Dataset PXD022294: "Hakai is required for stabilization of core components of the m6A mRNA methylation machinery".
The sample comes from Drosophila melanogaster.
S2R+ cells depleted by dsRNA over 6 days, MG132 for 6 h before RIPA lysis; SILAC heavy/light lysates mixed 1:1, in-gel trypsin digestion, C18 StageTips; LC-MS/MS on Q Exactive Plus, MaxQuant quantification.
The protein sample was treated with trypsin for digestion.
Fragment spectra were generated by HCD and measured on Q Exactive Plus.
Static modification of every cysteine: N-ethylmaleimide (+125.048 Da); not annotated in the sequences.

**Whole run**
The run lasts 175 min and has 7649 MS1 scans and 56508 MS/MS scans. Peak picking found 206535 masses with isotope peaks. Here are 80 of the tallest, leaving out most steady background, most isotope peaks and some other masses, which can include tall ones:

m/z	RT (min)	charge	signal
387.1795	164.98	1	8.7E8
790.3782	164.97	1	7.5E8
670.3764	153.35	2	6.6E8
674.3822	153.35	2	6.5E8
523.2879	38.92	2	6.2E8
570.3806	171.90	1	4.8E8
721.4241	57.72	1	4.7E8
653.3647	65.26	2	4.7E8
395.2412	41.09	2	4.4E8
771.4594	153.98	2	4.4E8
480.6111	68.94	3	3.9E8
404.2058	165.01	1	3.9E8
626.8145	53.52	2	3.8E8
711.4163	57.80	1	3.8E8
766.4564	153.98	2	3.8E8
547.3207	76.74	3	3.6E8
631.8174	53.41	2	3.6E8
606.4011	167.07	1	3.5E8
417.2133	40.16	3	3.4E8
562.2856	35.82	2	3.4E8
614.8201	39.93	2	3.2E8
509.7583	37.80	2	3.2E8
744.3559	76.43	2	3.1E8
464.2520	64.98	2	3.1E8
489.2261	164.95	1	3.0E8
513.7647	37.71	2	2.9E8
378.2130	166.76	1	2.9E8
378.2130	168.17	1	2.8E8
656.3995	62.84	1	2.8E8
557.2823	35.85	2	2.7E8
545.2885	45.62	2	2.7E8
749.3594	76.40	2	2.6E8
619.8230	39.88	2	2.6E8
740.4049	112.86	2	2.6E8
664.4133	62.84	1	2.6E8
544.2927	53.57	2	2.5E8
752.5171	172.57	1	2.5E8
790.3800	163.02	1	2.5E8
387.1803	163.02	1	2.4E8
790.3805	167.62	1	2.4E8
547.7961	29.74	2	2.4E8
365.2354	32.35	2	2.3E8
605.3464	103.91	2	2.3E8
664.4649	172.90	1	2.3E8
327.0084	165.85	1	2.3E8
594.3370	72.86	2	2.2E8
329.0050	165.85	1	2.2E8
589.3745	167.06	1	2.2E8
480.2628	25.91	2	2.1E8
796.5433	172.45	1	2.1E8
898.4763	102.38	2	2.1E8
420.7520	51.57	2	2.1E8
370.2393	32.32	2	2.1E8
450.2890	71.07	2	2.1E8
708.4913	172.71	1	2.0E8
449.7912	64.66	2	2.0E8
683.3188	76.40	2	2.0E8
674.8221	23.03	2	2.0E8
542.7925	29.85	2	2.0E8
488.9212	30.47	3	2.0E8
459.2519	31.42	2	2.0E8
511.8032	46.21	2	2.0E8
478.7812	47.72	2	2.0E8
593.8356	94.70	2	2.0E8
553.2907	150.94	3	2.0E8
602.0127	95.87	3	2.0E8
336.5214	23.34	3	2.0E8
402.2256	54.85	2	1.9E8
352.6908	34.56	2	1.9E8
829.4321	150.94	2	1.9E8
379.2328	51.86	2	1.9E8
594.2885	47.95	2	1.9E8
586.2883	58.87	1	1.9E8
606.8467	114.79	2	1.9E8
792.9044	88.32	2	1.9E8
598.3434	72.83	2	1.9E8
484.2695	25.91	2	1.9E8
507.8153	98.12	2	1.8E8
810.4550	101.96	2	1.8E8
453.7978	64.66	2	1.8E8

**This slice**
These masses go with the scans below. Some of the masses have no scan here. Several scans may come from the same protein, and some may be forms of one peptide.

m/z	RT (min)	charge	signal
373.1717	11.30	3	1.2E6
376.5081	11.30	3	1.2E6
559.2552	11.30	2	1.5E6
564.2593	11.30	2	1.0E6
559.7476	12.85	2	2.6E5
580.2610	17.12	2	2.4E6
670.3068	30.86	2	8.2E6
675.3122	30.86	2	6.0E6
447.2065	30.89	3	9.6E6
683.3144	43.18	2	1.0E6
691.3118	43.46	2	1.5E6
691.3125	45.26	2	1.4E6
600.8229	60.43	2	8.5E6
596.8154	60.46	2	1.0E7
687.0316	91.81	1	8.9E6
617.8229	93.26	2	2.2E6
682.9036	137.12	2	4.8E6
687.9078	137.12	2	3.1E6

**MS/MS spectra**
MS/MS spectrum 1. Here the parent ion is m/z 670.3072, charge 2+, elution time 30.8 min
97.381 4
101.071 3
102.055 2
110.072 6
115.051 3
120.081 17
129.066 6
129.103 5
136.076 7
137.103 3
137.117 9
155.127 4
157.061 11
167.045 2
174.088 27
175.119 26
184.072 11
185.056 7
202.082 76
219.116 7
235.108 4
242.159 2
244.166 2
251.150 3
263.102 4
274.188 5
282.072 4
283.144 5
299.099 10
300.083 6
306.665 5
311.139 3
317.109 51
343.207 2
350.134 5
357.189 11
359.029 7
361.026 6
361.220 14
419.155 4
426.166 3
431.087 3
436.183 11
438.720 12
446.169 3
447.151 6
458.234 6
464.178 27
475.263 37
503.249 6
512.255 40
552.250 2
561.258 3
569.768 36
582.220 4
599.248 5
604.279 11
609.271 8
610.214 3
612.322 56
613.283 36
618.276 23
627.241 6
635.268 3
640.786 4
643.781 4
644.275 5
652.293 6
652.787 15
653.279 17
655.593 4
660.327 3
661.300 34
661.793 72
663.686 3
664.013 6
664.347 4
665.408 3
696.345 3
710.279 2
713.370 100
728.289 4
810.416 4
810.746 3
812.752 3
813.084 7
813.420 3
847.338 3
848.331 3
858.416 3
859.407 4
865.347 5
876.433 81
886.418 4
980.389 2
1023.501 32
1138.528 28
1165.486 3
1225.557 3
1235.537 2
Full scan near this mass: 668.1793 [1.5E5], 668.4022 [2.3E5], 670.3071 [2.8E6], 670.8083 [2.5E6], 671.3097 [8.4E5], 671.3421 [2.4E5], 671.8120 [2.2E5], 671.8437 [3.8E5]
Candidates: {"NSDFYTHNSVR": "99%"}
Protein: Serine/threonine-protein phosphatase 2B catalytic subunit 2 (Pp2B-14D, Q27889) (or a close relative)
Peaks accounted for: immonium H (110.072), immonium F (120.081), immonium Y (136.076), a2+ (174.088), y1+ (175.119), b2-H2O+ (184.072), b2-NH3+ (185.056), b2+ (202.082), DF-CO internal (235.108), DF internal (263.102), y2+ (274.188), FY-CO internal (283.144), b3-H2O+ (299.099), b3-NH3+ (300.083), y5++ (306.665), FY internal (311.139), b3+ (317.109), y3-H2O+ (343.207), SDF internal (350.134), y6++ (357.189), y3+ (361.220), DFY internal (426.166), a4+ (436.183), y7++ (438.720), b4-H2O+ (446.169), b4-NH3+ (447.151), y4-NH3+ (458.234), b4+ (464.178), y4+ (475.263), y8-H2O++ (503.249), y8++ (512.255), y9-NH3++ (561.258), y9++ (569.768), a5+ (599.248), y10-H2O++ (604.279), b5-NH3+ (610.214), y5+ (612.322), y10++ (613.283), b5+ (627.241), precursor-H2O++ (661.300), precursor-NH3++ (661.793), y6-NH3+ (696.345), b6-H2O+ (710.279), y6+ (713.370), b6+ (728.289), b7-H2O+ (847.338), y7-H2O+ (858.416), y7-NH3+ (859.407), b7+ (865.347), y7+ (876.433), y8+ (1023.501), y9+ (1138.528), b10+ (1165.486), y10+ (1225.557)

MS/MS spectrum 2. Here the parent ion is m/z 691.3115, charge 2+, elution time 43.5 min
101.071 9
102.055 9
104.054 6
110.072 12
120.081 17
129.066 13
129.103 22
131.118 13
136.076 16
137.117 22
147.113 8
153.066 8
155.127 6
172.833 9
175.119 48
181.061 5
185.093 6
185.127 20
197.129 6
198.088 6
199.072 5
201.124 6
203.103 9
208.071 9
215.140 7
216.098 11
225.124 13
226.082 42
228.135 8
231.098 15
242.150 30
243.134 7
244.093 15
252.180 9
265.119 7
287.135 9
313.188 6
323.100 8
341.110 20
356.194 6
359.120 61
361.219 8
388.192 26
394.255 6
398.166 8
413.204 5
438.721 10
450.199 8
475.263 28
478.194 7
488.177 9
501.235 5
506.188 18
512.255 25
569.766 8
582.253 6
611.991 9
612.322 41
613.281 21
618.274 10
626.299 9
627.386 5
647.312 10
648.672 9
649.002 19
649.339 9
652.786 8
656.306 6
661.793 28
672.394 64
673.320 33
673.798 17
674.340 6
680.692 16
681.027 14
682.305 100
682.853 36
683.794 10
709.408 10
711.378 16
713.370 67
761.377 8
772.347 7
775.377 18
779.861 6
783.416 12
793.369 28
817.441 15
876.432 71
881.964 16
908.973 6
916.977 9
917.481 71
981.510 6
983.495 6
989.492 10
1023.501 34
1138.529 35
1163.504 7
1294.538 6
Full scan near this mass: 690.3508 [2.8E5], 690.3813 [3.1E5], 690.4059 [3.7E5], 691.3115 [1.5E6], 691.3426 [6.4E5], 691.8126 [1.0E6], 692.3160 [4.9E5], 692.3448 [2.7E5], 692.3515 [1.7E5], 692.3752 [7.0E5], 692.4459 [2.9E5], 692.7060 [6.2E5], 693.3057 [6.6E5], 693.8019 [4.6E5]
Compared with scan 1, the neutral mass is about 42.01 Da heavier. The peaks in common include scan 1's y6+, y7+, y7++, y8+, y8++, y9+, y9++ and y10++. Shifted by that mass: that scan's b2+ to 244.093, b3+ to 359.120, b4+ to 506.188.
Candidates: {"(ac)-NSDFYTHNSVR": "85%"}
Protein: Serine/threonine-protein phosphatase 2B catalytic subunit 2 (Pp2B-14D, Q27889) (or a close relative)
Peaks accounted for: immonium H (110.072), immonium F (120.081), a1+ (129.066), immonium Y (136.076), y1+ (175.119), a2+ (216.098), b2-H2O+ (226.082), b2+ (244.093), YT internal (265.119), b3-H2O+ (341.110), b3+ (359.120), y3+ (361.219), y7++ (438.721), y4+ (475.263), a4+ (478.194), b4-H2O+ (488.177), b4+ (506.188), y8++ (512.255), y9++ (569.766), y5+ (612.322), y10++ (613.281), precursor-H2O++ (682.305), y6+ (713.370), y7+ (876.432), y8+ (1023.501), y9+ (1138.529)

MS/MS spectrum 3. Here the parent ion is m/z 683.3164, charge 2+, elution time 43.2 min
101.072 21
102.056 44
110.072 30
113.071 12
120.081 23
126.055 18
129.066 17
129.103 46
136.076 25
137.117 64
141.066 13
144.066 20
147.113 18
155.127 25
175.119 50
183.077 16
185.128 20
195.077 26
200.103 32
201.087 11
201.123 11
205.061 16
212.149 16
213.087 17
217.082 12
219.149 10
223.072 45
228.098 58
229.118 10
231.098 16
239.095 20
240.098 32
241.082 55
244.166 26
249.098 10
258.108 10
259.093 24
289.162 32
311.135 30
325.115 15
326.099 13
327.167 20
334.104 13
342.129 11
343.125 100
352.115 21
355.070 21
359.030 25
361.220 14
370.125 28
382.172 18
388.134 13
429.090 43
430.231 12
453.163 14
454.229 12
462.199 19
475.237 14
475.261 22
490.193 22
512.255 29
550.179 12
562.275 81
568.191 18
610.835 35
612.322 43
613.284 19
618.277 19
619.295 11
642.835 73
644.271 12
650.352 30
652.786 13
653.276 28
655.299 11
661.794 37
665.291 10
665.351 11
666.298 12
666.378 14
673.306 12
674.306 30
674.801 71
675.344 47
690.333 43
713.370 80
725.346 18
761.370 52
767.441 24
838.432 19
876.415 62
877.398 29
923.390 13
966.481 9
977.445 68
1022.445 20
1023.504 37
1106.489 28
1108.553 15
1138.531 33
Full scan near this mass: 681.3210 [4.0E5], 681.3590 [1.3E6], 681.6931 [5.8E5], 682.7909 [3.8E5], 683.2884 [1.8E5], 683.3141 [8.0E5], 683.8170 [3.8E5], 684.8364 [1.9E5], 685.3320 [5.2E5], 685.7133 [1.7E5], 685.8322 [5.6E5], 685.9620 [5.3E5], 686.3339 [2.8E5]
Compared with scan 1, this peptide measures about 26.02 Da heavier. The peaks in common include scan 1's y3+, y4+, y5+, y6+, y8+, y8++, y9+ and y10++. Moved by the same mass: scan 1's b2+ to 228.098, b3+ to 343.125, b4+ to 490.193.
Candidates: {"(+26)-NSDFYTHNSVR": "85%"}
Protein: Serine/threonine-protein phosphatase 2B catalytic subunit 2 (Pp2B-14D, Q27889) (or a close relative)
Peaks accounted for: immonium H (110.072), a1+ (113.071), immonium F (120.081), immonium Y (136.076), b1+ (141.066), y1+ (175.119), a2+ (200.103), b2+ (228.098), b3-H2O+ (325.115), b3-NH3+ (326.099), b3+ (343.125), y3+ (361.220), a4+ (462.199), y4+ (475.261), b4+ (490.193), y8++ (512.255), y5+ (612.322), y10++ (613.284), precursor-H2O++ (674.306), precursor-NH3++ (674.801), y6+ (713.370), y8+ (1023.504), y9+ (1138.531)

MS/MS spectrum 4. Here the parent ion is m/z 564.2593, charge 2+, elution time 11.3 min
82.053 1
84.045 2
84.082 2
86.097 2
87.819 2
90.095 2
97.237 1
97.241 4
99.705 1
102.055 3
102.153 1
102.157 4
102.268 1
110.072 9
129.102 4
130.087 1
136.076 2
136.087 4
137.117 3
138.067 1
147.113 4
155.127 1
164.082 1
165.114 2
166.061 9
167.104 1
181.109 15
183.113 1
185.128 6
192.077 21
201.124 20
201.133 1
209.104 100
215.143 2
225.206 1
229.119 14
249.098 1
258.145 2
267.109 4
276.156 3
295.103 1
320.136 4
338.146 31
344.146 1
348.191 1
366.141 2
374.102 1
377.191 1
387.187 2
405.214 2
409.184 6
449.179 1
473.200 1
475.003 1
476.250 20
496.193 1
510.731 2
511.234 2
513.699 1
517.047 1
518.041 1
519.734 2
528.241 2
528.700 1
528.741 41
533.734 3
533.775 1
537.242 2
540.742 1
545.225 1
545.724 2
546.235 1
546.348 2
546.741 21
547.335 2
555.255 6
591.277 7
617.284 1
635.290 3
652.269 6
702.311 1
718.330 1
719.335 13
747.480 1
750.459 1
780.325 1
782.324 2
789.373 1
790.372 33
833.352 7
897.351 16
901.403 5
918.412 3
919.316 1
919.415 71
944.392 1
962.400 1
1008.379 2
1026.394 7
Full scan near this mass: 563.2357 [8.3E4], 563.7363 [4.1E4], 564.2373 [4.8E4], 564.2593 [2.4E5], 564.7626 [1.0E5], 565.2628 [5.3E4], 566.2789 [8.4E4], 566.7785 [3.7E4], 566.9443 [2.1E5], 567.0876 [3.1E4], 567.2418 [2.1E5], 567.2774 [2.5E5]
Candidates: {"AHEAQDAGYR(+10)": "99%"}
Protein: Serine/threonine-protein phosphatase 2B catalytic subunit 2 (Pp2B-14D, Q27889) (or a close relative)
Peaks accounted for: immonium E-H2O (84.045), immonium E (102.055), immonium H (110.072), immonium Y (136.076), a2+ (181.109), y1+ (185.128), b2+ (209.104), HE-H2O internal (249.098), HE internal (267.109), b3-H2O+ (320.136), b3+ (338.146), y2+ (348.191), y3+ (405.214), b4+ (409.184), y4+ (476.250), y9-H2O++ (519.734), y9++ (528.741), b5+ (537.242), precursor-H2O++ (555.255), y5+ (591.277), b6+ (652.269), y6-NH3+ (702.311), y6+ (719.335), b8+ (780.325), y7+ (790.372), y8-H2O+ (901.403), y8+ (919.415)

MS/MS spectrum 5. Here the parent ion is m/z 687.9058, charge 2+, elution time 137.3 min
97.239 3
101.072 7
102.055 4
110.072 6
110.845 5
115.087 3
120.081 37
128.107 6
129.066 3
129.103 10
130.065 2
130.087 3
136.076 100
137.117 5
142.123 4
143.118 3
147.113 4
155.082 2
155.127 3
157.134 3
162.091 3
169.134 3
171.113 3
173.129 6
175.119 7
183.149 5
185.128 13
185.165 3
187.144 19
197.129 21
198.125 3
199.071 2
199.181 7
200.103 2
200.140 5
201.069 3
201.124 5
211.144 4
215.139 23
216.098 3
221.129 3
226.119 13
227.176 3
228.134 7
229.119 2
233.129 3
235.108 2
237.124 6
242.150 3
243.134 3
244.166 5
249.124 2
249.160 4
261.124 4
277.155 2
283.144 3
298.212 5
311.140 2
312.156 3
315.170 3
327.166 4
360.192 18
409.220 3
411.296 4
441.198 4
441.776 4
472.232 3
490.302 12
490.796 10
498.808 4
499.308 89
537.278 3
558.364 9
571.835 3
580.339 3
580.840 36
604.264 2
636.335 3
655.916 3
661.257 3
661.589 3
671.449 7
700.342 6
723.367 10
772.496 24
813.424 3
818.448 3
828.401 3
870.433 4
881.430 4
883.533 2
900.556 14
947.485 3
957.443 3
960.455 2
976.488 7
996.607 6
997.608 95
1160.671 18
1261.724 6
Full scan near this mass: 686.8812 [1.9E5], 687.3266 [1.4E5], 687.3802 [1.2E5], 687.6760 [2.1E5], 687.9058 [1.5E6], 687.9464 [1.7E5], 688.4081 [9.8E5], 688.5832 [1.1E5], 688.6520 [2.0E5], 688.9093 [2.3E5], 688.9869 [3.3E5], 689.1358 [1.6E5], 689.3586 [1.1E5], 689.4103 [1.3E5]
Candidates: {"ITYPQTLFLLR(+10)": "99%"}
Protein: Serine/threonine-protein phosphatase 2B catalytic subunit 2 (Pp2B-14D, Q27889) (or a close relative)
Peaks accounted for: immonium Q (101.072), immonium F (120.081), immonium Y (136.076), y1+ (185.128), a2+ (187.144), b2-H2O+ (197.129), PQ-CO internal (198.125), LL-CO internal (199.181), b2+ (215.139), PQ internal (226.119), LL internal (227.176), YP-CO internal (233.129), YP internal (261.124), y2+ (298.212), PQT internal (327.166), b3-H2O+ (360.192), y3+ (411.296), y7-H2O++ (441.776), y8-H2O++ (490.302), y8-NH3++ (490.796), y8++ (499.308), y4+ (558.364), y9-H2O++ (571.835), y9++ (580.840), y5+ (671.449), y6+ (772.496), y7-NH3+ (883.533), y7+ (900.556), b8-NH3+ (947.485), y8+ (997.608), y9+ (1160.671), y10+ (1261.724)

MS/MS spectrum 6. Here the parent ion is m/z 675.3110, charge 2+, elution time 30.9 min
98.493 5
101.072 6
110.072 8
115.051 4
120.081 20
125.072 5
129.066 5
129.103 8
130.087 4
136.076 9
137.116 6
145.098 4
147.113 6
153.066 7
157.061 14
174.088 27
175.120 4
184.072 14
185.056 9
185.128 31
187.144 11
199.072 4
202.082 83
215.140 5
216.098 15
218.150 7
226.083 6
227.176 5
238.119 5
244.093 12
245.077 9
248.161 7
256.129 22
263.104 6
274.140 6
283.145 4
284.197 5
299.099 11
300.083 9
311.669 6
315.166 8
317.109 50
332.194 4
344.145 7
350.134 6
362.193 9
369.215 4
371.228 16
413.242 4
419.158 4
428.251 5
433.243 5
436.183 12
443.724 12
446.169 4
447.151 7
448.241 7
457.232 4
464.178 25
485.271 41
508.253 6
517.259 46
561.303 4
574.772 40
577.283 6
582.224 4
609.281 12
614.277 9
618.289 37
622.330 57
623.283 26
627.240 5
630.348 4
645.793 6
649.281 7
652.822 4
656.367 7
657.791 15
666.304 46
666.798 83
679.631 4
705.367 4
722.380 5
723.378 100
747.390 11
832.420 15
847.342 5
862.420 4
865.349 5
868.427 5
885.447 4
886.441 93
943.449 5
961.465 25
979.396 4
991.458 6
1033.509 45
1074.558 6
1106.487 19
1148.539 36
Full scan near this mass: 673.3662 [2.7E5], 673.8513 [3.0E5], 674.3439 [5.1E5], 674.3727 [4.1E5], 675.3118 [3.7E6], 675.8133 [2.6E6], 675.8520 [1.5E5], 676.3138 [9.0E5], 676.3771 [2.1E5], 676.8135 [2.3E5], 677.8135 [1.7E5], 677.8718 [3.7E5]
Against scan 1, this peptide measures about 10.01 Da heavier. The peaks in common include that scan's b2+, b3+, b4+, b5+ and b7+. Moved by the same mass: that scan's y1+ to 185.128, y2+ to 284.197, y3+ to 371.228, y4+ to 485.271, y5+ to 622.330.
Candidates: {"NSDFYTHNSVR(+10)": "99%"}
Protein: Serine/threonine-protein phosphatase 2B catalytic subunit 2 (Pp2B-14D, Q27889) (or a close relative)
Peaks accounted for: immonium H (110.072), immonium F (120.081), immonium Y (136.076), a2+ (174.088), b2-H2O+ (184.072), b2-NH3+ (185.056), y1+ (185.128), b2+ (202.082), DF internal (263.104), y2+ (284.197), b3-H2O+ (299.099), b3-NH3+ (300.083), y5++ (311.669), b3+ (317.109), SDF internal (350.134), y6++ (362.193), y3+ (371.228), a4+ (436.183), y7++ (443.724), b4-H2O+ (446.169), b4-NH3+ (447.151), b4+ (464.178), y4+ (485.271), y8-H2O++ (508.253), y8++ (517.259), y9++ (574.772), y10-H2O++ (609.281), y10++ (618.289), y5+ (622.330), b5+ (627.240), precursor-H2O++ (666.304), precursor-NH3++ (666.798), y6-H2O+ (705.367), y6+ (723.378), b7-H2O+ (847.342), b7+ (865.349), y7-H2O+ (868.427), y7+ (886.441), b8+ (979.396), y8+ (1033.509), y9+ (1148.539)

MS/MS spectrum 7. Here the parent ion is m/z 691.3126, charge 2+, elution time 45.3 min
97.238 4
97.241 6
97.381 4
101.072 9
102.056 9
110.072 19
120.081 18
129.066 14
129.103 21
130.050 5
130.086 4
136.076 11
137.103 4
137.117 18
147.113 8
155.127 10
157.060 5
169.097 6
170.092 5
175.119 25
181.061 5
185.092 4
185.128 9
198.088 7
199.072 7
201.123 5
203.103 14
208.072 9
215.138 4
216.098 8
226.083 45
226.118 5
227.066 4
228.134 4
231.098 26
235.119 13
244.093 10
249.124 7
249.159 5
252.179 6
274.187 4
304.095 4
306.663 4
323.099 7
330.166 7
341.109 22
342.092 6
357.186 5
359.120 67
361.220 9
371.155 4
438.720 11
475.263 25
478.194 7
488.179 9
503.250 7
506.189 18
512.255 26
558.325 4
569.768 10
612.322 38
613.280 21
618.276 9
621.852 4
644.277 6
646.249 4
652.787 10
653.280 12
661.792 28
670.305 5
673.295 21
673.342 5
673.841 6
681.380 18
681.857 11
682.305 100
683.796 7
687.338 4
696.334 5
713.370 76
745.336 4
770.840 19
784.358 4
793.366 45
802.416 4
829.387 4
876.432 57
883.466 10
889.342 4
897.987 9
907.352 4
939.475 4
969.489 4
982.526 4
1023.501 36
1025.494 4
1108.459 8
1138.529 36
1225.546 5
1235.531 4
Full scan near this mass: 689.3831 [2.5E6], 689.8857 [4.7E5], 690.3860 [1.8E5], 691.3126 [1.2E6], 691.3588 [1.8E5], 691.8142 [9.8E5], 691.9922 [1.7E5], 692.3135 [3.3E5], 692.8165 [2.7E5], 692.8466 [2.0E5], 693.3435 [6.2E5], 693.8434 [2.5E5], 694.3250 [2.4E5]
The same precursor as scan 2, but 2 min later. Shared peaks include that scan's y6+, y7+, y7++, y8+, y8++, y9+, y9++ and y10++.
Candidates: {"(ac)-NSDFYTHNSVR": "90%"}
Protein: Serine/threonine-protein phosphatase 2B catalytic subunit 2 (Pp2B-14D, Q27889) (or a close relative)
Peaks accounted for: immonium H (110.072), immonium F (120.081), a1+ (129.066), immonium Y (136.076), b1+ (157.060), y1+ (175.119), a2+ (216.098), b2-H2O+ (226.083), b2-NH3+ (227.066), b2+ (244.093), y2+ (274.187), y5++ (306.663), b3-H2O+ (341.109), b3-NH3+ (342.092), y6++ (357.186), b3+ (359.120), y3+ (361.220), y7++ (438.720), y4+ (475.263), a4+ (478.194), b4-H2O+ (488.179), y8-H2O++ (503.250), b4+ (506.189), y8++ (512.255), y9++ (569.768), y5+ (612.322), y10++ (613.280), precursor-H2O++ (682.305), y6+ (713.370), y7+ (876.432), b7-H2O+ (889.342), b7+ (907.352), y8+ (1023.501), y9+ (1138.529)

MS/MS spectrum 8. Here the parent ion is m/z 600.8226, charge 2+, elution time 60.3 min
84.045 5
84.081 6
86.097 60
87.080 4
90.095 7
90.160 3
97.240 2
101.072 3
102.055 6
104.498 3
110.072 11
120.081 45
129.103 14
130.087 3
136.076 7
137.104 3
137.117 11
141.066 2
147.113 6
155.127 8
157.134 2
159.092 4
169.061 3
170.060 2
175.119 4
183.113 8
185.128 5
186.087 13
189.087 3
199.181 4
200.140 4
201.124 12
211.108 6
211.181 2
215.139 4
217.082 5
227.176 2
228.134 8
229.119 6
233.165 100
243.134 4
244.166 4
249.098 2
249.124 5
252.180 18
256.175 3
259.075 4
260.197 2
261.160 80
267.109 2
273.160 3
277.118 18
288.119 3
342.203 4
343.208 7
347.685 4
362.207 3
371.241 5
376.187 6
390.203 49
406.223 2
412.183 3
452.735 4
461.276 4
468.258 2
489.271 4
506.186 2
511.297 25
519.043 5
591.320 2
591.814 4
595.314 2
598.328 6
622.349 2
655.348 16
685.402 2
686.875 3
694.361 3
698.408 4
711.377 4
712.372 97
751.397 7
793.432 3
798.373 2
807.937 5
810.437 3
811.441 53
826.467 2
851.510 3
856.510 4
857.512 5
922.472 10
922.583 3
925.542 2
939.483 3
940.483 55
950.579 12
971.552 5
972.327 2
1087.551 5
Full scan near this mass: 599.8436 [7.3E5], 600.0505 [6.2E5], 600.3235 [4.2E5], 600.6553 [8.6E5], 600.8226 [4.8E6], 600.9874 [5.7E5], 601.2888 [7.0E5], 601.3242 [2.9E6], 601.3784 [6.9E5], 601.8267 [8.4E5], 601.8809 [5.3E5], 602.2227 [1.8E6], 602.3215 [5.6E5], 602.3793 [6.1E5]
Candidates: {"LFEVGGSPASTK(+8)": "99%"}
Protein: Serine/threonine-protein phosphatase 2B catalytic subunit 2 (Pp2B-14D, Q27889)
Peaks accounted for: immonium E-H2O (84.045), immonium L/I (86.097), immonium E (102.055), immonium F (120.081), y1-H2O+ (137.117), y1+ (155.127), ST internal (189.087), EV-CO internal (201.124), EV-H2O internal (211.108), EV internal (229.119), a2+ (233.165), FE-CO internal (249.124), y2+ (256.175), b2+ (261.160), FE internal (277.118), y3+ (343.208), y8-H2O++ (347.685), a3+ (362.207), FEV internal (376.187), b3+ (390.203), y9++ (406.223), a4+ (461.276), b4+ (489.271), y5+ (511.297), precursor-H2O++ (591.814), y6+ (598.328), y7+ (655.348), y8-H2O+ (694.361), y8+ (712.372), y9-H2O+ (793.432), y9+ (811.441), y10-H2O+ (922.472), y10+ (940.483), y11+ (1087.551)

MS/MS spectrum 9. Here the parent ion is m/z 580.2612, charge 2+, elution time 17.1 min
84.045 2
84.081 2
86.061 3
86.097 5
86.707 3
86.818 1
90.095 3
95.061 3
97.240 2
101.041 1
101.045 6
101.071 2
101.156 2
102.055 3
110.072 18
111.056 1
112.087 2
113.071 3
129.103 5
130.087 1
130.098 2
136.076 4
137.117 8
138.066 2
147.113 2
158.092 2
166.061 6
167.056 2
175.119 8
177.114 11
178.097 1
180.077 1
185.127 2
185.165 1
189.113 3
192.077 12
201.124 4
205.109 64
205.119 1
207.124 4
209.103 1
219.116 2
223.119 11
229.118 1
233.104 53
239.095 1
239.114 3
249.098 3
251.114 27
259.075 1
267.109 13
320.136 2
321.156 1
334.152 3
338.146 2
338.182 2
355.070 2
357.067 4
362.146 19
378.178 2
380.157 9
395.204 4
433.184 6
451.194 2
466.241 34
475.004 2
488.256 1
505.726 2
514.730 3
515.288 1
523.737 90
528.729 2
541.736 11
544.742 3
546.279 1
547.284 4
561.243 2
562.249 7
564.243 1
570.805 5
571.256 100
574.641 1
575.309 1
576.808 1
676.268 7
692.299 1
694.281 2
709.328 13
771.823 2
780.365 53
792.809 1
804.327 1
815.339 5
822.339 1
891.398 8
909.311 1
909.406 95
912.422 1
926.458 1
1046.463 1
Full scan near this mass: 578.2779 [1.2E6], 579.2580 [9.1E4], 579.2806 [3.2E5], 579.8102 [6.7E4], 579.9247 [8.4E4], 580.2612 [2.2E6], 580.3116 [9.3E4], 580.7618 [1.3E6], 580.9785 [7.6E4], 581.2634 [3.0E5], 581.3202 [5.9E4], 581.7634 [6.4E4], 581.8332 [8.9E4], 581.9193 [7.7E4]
Candidates: {"(ac)-AHEAQDAGYR": "85%"}
Protein: Serine/threonine-protein phosphatase 2B catalytic subunit 2 (Pp2B-14D, Q27889) (or a close relative)
Peaks accounted for: immonium E-H2O (84.045), a1+ (86.061), immonium Q (101.071), immonium E (102.055), immonium H (110.072), immonium R-NH3 (112.087), immonium Y (136.076), y1-NH3+ (158.092), y1+ (175.119), a2+ (223.119), b2-H2O+ (233.104), HE-CO internal (239.114), HE-H2O internal (249.098), b2+ (251.114), HE internal (267.109), HEA-H2O internal (320.136), y2-NH3+ (321.156), HEA internal (338.146), y2+ (338.182), b3-H2O+ (362.146), y3-NH3+ (378.178), b3+ (380.157), y3+ (395.204), b4-H2O+ (433.184), b4+ (451.194), y4+ (466.241), y9-H2O++ (514.730), y9++ (523.737), b5-H2O+ (561.243), y5-NH3+ (564.243), precursor-H2O++ (571.256), b6-H2O+ (676.268), y6-NH3+ (692.299), b6+ (694.281), y6+ (709.328), y7+ (780.365), b8-H2O+ (804.327), b8+ (822.339), y8-H2O+ (891.398), y8+ (909.406), y9+ (1046.463)

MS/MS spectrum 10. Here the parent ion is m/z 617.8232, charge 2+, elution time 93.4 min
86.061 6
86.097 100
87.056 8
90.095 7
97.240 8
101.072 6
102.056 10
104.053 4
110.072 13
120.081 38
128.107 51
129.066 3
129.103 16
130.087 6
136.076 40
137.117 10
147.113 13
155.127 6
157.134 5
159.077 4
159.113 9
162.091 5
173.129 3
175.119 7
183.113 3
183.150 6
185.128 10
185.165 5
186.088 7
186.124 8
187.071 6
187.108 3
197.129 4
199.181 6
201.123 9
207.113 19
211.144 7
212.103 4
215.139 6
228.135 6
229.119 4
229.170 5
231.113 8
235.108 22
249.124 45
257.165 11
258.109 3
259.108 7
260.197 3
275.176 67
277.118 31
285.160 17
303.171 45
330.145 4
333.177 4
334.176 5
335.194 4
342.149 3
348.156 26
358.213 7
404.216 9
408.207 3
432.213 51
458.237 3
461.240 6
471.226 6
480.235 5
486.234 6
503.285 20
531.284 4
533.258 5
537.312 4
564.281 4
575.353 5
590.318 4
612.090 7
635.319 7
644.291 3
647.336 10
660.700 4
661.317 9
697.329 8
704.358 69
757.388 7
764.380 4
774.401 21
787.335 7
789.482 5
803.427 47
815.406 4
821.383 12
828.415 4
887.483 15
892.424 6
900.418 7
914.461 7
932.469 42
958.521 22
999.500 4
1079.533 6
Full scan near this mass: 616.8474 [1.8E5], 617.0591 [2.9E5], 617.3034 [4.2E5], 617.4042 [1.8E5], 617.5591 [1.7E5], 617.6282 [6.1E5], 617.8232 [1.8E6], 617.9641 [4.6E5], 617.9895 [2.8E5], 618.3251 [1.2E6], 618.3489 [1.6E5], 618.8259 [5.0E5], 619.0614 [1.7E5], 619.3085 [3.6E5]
Candidates: {"(ac)-LFEVGGSPASTK": "80%"}
Protein: Serine/threonine-protein phosphatase 2B catalytic subunit 2 (Pp2B-14D, Q27889), if the peptide is right
Peaks accounted for: immonium L/I (86.097), immonium E (102.056), immonium F (120.081), a1+ (128.107), y1-H2O+ (129.103), y1-NH3+ (130.087), y1+ (147.113), AS internal (159.077), EV-CO internal (201.123), EV internal (229.119), FE-CO internal (249.124), FE-H2O internal (259.108), a2+ (275.176), FE internal (277.118), b2-H2O+ (285.160), b2+ (303.171), y3+ (335.194), a3+ (404.216), b3+ (432.213), y5+ (503.285), b4+ (531.284), y6+ (590.318), y7+ (647.336), y8+ (704.358), y9+ (803.427), y10-H2O+ (914.461), y10+ (932.469), y11+ (1079.533)

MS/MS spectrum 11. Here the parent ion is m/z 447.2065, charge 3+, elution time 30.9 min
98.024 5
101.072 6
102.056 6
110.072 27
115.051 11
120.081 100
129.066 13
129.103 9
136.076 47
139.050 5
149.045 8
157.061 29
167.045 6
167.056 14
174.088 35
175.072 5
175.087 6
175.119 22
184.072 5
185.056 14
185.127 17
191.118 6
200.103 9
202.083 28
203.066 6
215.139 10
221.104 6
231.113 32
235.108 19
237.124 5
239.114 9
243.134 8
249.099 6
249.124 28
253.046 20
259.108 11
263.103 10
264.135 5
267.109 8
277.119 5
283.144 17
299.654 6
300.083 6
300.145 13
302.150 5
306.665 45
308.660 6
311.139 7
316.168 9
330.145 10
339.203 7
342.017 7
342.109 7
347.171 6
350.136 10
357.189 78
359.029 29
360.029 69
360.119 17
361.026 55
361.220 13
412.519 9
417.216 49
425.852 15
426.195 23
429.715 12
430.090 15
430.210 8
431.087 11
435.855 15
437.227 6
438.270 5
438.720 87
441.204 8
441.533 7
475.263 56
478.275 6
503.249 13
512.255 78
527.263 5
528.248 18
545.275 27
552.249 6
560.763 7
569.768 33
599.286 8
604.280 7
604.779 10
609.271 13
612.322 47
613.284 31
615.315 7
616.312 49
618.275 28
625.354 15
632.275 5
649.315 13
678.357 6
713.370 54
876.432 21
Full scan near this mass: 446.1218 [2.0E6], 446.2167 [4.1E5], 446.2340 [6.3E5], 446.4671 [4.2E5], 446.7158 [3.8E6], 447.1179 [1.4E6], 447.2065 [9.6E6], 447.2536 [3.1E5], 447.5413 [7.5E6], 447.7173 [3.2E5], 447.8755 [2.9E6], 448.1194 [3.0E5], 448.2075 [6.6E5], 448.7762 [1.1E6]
The same neutral mass as scan 1, in a different charge state and at about the same time. Shared peaks include scan 1's y5++, y6+, y6++, y7+, y7++, y8++, y9++ and y10++.
Candidates: {"NSDFYTHNSVR": "99%"}
Protein: Serine/threonine-protein phosphatase 2B catalytic subunit 2 (Pp2B-14D, Q27889) (or a close relative)
Peaks accounted for: immonium H (110.072), immonium F (120.081), immonium Y (136.076), a2+ (174.088), SD-CO internal (175.072), y1+ (175.119), b2-H2O+ (184.072), b2-NH3+ (185.056), b2+ (202.083), SD internal (203.066), TH-H2O internal (221.104), DF-CO internal (235.108), TH internal (239.114), DF internal (263.103), FY-CO internal (283.144), b3-NH3+ (300.083), y5++ (306.665), FY internal (311.139), SDF internal (350.136), y6++ (357.189), y3+ (361.220), y7-H2O++ (429.715), y7-NH3++ (430.210), y7++ (438.720), precursor-H2O+++ (441.204), precursor-NH3+++ (441.533), y4+ (475.263), y8-H2O++ (503.249), y8++ (512.255), y9-H2O++ (560.763), y9++ (569.768), y10-H2O++ (604.280), y10-H2O++ isotope (604.779), y5+ (612.322), y10++ (613.284), y6+ (713.370), y7+ (876.432)

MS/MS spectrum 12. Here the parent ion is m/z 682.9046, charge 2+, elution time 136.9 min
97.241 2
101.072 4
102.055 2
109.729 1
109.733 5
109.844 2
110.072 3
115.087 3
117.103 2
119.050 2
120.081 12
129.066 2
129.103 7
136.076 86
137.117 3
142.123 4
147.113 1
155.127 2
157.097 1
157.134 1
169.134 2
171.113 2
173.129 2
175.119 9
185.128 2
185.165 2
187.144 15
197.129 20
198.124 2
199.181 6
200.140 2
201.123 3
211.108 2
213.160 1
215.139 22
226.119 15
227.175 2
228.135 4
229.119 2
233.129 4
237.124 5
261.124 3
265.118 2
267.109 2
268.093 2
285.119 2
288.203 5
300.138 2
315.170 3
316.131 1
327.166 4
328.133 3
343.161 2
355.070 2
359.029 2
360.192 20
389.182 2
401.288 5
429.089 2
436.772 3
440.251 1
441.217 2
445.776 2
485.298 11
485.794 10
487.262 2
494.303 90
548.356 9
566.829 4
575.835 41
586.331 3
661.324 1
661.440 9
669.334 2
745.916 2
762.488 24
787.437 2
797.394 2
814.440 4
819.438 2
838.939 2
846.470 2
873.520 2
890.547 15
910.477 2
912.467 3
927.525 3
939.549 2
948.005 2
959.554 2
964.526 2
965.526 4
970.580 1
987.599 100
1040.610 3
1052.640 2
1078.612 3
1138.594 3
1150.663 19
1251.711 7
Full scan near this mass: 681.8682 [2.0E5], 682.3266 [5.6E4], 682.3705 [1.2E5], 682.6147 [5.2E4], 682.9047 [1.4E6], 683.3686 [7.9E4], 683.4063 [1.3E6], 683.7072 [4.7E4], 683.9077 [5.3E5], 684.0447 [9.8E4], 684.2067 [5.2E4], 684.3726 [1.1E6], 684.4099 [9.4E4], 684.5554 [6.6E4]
Relative to scan 5, this peptide measures about 10.00 Da lighter. The peaks in common include scan 5's b2+. Shifted by that mass: that scan's y1+ to 175.119, y2+ to 288.203, y3+ to 401.288, y4+ to 548.356, y5+ to 661.440.
Candidates: {"ITYPQTLFLLR": "99%"}
Protein: Serine/threonine-protein phosphatase 2B catalytic subunit 2 (Pp2B-14D, Q27889) (or a close relative)
Peaks accounted for: immonium Q (101.072), immonium F (120.081), immonium Y (136.076), y1+ (175.119), a2+ (187.144), b2-H2O+ (197.129), PQ-CO internal (198.124), LL-CO internal (199.181), b2+ (215.139), PQ internal (226.119), LL internal (227.175), YP-CO internal (233.129), TY-CO internal (237.124), YP internal (261.124), TY internal (265.118), y2+ (288.203), PQT internal (327.166), b3-H2O+ (360.192), YPQ internal (389.182), y3+ (401.288), y7-H2O++ (436.772), PQTL internal (440.251), y7++ (445.776), y8-H2O++ (485.298), y8-NH3++ (485.794), y8++ (494.303), y4+ (548.356), y9-H2O++ (566.829), y9++ (575.835), y5+ (661.440), y6+ (762.488), y7-NH3+ (873.520), y7+ (890.547), y8-NH3+ (970.580), y8+ (987.599), y9+ (1150.663), y10+ (1251.711)

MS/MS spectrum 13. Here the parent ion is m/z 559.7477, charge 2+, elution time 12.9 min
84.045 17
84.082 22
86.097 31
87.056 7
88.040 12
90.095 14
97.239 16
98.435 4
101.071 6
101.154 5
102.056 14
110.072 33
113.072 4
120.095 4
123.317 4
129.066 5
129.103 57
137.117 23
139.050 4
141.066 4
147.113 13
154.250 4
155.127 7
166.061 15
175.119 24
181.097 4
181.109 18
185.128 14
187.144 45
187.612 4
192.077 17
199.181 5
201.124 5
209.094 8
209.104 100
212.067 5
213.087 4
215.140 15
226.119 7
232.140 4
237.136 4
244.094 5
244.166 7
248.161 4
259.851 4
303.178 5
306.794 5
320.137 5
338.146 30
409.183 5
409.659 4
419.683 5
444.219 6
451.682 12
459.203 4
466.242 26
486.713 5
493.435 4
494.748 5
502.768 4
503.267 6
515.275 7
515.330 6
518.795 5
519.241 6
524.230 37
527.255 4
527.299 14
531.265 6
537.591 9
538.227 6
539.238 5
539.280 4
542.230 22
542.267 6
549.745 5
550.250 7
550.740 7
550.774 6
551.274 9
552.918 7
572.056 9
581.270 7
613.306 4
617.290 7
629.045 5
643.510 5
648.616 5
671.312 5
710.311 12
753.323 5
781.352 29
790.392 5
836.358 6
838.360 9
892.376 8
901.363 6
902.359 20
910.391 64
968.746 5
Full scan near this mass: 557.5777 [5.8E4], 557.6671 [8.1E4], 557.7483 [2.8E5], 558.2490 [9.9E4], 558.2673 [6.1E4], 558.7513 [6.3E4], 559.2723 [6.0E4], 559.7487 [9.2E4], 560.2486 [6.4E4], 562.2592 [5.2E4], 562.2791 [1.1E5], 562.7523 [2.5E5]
Compared with scan 4, the neutral mass is about 9.02 Da lighter. The peaks in common include scan 4's b2+, b3+ and b4+. Moved by the same mass, divided by the ion's charge: scan 4's y6+ to 710.311, y7+ to 781.352, y8+ to 910.391, y9++ to 524.230.
Candidates: {"AHEAQ(deam)DAGYR": "99%"}
Protein: Serine/threonine-protein phosphatase 2B catalytic subunit 2 (Pp2B-14D, Q27889) (or a close relative)
Peaks accounted for: immonium E-H2O (84.045), immonium D (88.040), immonium E (102.056), immonium H (110.072), y1+ (175.119), a2+ (181.109), b2+ (209.104), DAG internal (244.094), b3-H2O+ (320.137), b3+ (338.146), b4+ (409.183), y4+ (466.242), y9++ (524.230), b5+ (538.227), precursor-H2O++ (550.740), y5+ (581.270), y6+ (710.311), y7+ (781.352), y8-H2O+ (892.376), y8+ (910.391)

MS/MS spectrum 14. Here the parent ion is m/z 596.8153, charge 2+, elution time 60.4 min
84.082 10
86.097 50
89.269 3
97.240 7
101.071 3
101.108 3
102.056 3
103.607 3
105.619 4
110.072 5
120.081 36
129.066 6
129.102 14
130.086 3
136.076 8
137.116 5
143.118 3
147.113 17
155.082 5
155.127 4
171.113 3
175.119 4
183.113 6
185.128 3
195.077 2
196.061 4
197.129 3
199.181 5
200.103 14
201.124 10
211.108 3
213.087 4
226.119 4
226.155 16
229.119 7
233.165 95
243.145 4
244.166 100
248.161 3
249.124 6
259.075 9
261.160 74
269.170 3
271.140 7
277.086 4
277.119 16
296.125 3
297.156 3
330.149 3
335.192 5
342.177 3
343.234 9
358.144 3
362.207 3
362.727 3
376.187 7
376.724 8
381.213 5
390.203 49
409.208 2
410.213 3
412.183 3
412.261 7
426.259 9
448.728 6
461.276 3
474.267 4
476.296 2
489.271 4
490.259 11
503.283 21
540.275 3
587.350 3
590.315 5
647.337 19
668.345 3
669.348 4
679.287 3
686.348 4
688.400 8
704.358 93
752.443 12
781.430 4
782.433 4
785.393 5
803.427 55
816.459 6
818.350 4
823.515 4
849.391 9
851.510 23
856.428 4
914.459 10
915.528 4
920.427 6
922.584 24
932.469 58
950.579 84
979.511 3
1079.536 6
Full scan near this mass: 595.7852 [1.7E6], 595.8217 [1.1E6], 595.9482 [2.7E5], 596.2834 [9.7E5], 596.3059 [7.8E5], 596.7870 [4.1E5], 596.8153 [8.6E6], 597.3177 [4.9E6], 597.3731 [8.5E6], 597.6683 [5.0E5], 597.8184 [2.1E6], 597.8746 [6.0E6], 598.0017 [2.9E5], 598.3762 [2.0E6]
Relative to scan 8, the neutral mass is about 8.01 Da lighter. Recurring here: that scan's b2+, b3+ and b4+. Shifted by that mass: scan 8's y1+ to 147.113, y2+ to 248.161, y3+ to 335.192, y5+ to 503.283, y6+ to 590.315.
Candidates: {"LFEVGGSPASTK": "99%"}
Protein: Serine/threonine-protein phosphatase 2B catalytic subunit 2 (Pp2B-14D, Q27889)
Peaks accounted for: immonium K-NH3 (84.082), immonium L/I (86.097), immonium K (101.108), immonium E (102.056), immonium F (120.081), y1-H2O+ (129.102), y1-NH3+ (130.086), y1+ (147.113), EV-CO internal (201.124), EV-H2O internal (211.108), EV internal (229.119), a2+ (233.165), y2+ (248.161), FE-CO internal (249.124), b2+ (261.160), FE internal (277.119), y3+ (335.192), a3+ (362.207), FEV internal (376.187), b3+ (390.203), a4+ (461.276), b4+ (489.271), y5+ (503.283), y11++ (540.275), y6+ (590.315), y7+ (647.337), y8-H2O+ (686.348), y8+ (704.358), y9+ (803.427), y10-H2O+ (914.459), y10+ (932.469), y11+ (1079.536)

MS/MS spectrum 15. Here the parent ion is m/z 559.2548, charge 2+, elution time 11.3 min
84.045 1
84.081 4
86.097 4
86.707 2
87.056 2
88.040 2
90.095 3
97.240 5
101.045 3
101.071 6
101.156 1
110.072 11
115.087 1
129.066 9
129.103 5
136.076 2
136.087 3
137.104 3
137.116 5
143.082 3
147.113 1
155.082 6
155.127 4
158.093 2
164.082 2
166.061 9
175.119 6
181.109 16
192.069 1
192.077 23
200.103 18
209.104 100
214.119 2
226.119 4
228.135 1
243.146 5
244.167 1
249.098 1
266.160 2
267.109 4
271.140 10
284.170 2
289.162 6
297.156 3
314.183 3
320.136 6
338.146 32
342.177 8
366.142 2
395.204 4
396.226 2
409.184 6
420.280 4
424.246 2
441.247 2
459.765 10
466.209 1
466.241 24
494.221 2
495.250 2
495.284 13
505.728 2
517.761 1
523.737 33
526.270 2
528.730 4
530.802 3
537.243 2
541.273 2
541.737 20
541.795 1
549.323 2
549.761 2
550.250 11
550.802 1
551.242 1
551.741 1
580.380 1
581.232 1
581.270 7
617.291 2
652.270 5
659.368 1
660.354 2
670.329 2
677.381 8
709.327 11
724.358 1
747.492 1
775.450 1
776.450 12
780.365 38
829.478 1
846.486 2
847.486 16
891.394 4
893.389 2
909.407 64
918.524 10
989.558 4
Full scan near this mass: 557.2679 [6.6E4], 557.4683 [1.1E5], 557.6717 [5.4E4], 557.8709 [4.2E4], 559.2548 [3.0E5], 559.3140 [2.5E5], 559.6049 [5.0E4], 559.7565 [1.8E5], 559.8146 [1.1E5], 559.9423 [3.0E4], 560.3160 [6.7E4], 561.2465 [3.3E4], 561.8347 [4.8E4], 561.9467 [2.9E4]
Compared with scan 13, this peptide measures about 0.99 Da lighter. The peaks in common include scan 13's b2+, b3+, b4+, y1+, y4+ and y5+. Shifted by that mass, divided by the ion's charge: scan 13's b5+ to 537.243, y6+ to 709.327, y7+ to 780.365, y8+ to 909.407, y9++ to 523.737.
Candidates: {"AHEAQDAGYR": "99%"}
Protein: Serine/threonine-protein phosphatase 2B catalytic subunit 2 (Pp2B-14D, Q27889) (or a close relative)
Peaks accounted for: immonium E-H2O (84.045), immonium D (88.040), immonium Q (101.071), immonium H (110.072), AG internal (129.066), immonium Y (136.076), y1-NH3+ (158.093), y1+ (175.119), a2+ (181.109), AQ internal (200.103), b2+ (209.104), HE-H2O internal (249.098), HE internal (267.109), b3-H2O+ (320.136), b3+ (338.146), y3+ (395.204), b4+ (409.184), HEAQ internal (466.209), y4+ (466.241), y9++ (523.737), b5+ (537.243), precursor-H2O++ (550.250), y5+ (581.270), b6+ (652.270), y6+ (709.327), y7+ (780.365), y8-H2O+ (891.394), y8+ (909.407)

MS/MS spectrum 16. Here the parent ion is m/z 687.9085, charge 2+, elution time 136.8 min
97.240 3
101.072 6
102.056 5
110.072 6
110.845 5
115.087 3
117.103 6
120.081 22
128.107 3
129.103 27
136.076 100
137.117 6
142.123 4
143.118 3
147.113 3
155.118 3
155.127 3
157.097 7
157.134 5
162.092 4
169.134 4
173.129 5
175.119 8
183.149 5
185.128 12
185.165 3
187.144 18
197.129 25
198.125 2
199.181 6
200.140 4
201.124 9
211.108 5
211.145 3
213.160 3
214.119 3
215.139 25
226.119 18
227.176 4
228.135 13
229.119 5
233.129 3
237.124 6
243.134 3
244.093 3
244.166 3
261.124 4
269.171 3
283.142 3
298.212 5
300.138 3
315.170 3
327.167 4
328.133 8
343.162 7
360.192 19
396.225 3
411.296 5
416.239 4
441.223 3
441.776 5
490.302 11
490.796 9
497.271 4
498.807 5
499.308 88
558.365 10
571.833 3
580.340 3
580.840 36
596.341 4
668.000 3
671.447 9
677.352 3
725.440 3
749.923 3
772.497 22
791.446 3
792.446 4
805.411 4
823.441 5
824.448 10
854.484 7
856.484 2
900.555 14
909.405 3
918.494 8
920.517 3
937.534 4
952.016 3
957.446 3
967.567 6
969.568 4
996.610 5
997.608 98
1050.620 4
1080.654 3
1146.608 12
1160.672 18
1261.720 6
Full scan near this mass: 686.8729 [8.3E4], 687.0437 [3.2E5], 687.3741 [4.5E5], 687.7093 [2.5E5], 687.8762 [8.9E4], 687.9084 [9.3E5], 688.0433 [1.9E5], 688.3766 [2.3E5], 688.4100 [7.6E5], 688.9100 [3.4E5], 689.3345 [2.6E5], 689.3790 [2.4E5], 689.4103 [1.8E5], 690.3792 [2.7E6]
The same precursor as scan 5 and at about the same time. Shared peaks include scan 5's y5+, y6+, y7+, y8+, y8++, y9+, y9++ and y10+.
Candidates: {"ITYPQTLFLLR(+10)": "99%"}
Protein: Serine/threonine-protein phosphatase 2B catalytic subunit 2 (Pp2B-14D, Q27889) (or a close relative)
Peaks accounted for: immonium Q (101.072), immonium F (120.081), immonium Y (136.076), y1+ (185.128), a2+ (187.144), b2-H2O+ (197.129), PQ-CO internal (198.125), LL-CO internal (199.181), b2+ (215.139), PQ internal (226.119), LL internal (227.176), YP-CO internal (233.129), YP internal (261.124), y2+ (298.212), PQT internal (327.167), b3-H2O+ (360.192), y3+ (411.296), y7-H2O++ (441.776), y8-H2O++ (490.302), y8-NH3++ (490.796), y8++ (499.308), y4+ (558.365), y9-H2O++ (571.833), y9++ (580.840), y5+ (671.447), y6+ (772.497), y7+ (900.555), y8+ (997.608), y9+ (1160.672), y10+ (1261.720)

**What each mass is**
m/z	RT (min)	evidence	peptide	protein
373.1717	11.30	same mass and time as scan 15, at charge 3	AHEAQDAGYR	Pp2B-14D (or a close relative)
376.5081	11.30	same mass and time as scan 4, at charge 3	AHEAQDAGYR(+10)	Pp2B-14D (or a close relative)
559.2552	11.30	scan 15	AHEAQDAGYR	Pp2B-14D (or a close relative)
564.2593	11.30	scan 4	AHEAQDAGYR(+10)	Pp2B-14D (or a close relative)
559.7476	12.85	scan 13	AHEAQ(deam)DAGYR	Pp2B-14D (or a close relative)
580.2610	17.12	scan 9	(ac)-AHEAQDAGYR	Pp2B-14D (or a close relative)
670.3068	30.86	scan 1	NSDFYTHNSVR	Pp2B-14D (or a close relative)
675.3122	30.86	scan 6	NSDFYTHNSVR(+10)	Pp2B-14D (or a close relative)
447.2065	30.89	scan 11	NSDFYTHNSVR	Pp2B-14D (or a close relative)
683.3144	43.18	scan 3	(+26)-NSDFYTHNSVR	Pp2B-14D (or a close relative)
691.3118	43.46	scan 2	(ac)-NSDFYTHNSVR	Pp2B-14D (or a close relative)
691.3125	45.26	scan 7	(ac)-NSDFYTHNSVR	Pp2B-14D (or a close relative)
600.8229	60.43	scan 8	LFEVGGSPASTK(+8)	Pp2B-14D
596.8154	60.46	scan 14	LFEVGGSPASTK	Pp2B-14D
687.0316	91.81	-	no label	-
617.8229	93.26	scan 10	(ac)-LFEVGGSPASTK (uncertain)	Pp2B-14D, if the peptide is right
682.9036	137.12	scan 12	ITYPQTLFLLR	Pp2B-14D (or a close relative)
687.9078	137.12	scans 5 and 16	ITYPQTLFLLR(+10)	Pp2B-14D (or a close relative)

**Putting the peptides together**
- Scans 1, 2, 3, 4, 5, 6, 7, 8, 9, 11, 12, 13, 14, 15 and 16: 4 peptides of Serine/threonine-protein phosphatase 2B catalytic subunit 2 (Pp2B-14D, Q27889). These scans cover residues 167-178, 204-214, 310-320 and 346-355 of its 570 residues. 3 of the peptides could also come from a close relative. Scan 10 may belong here too.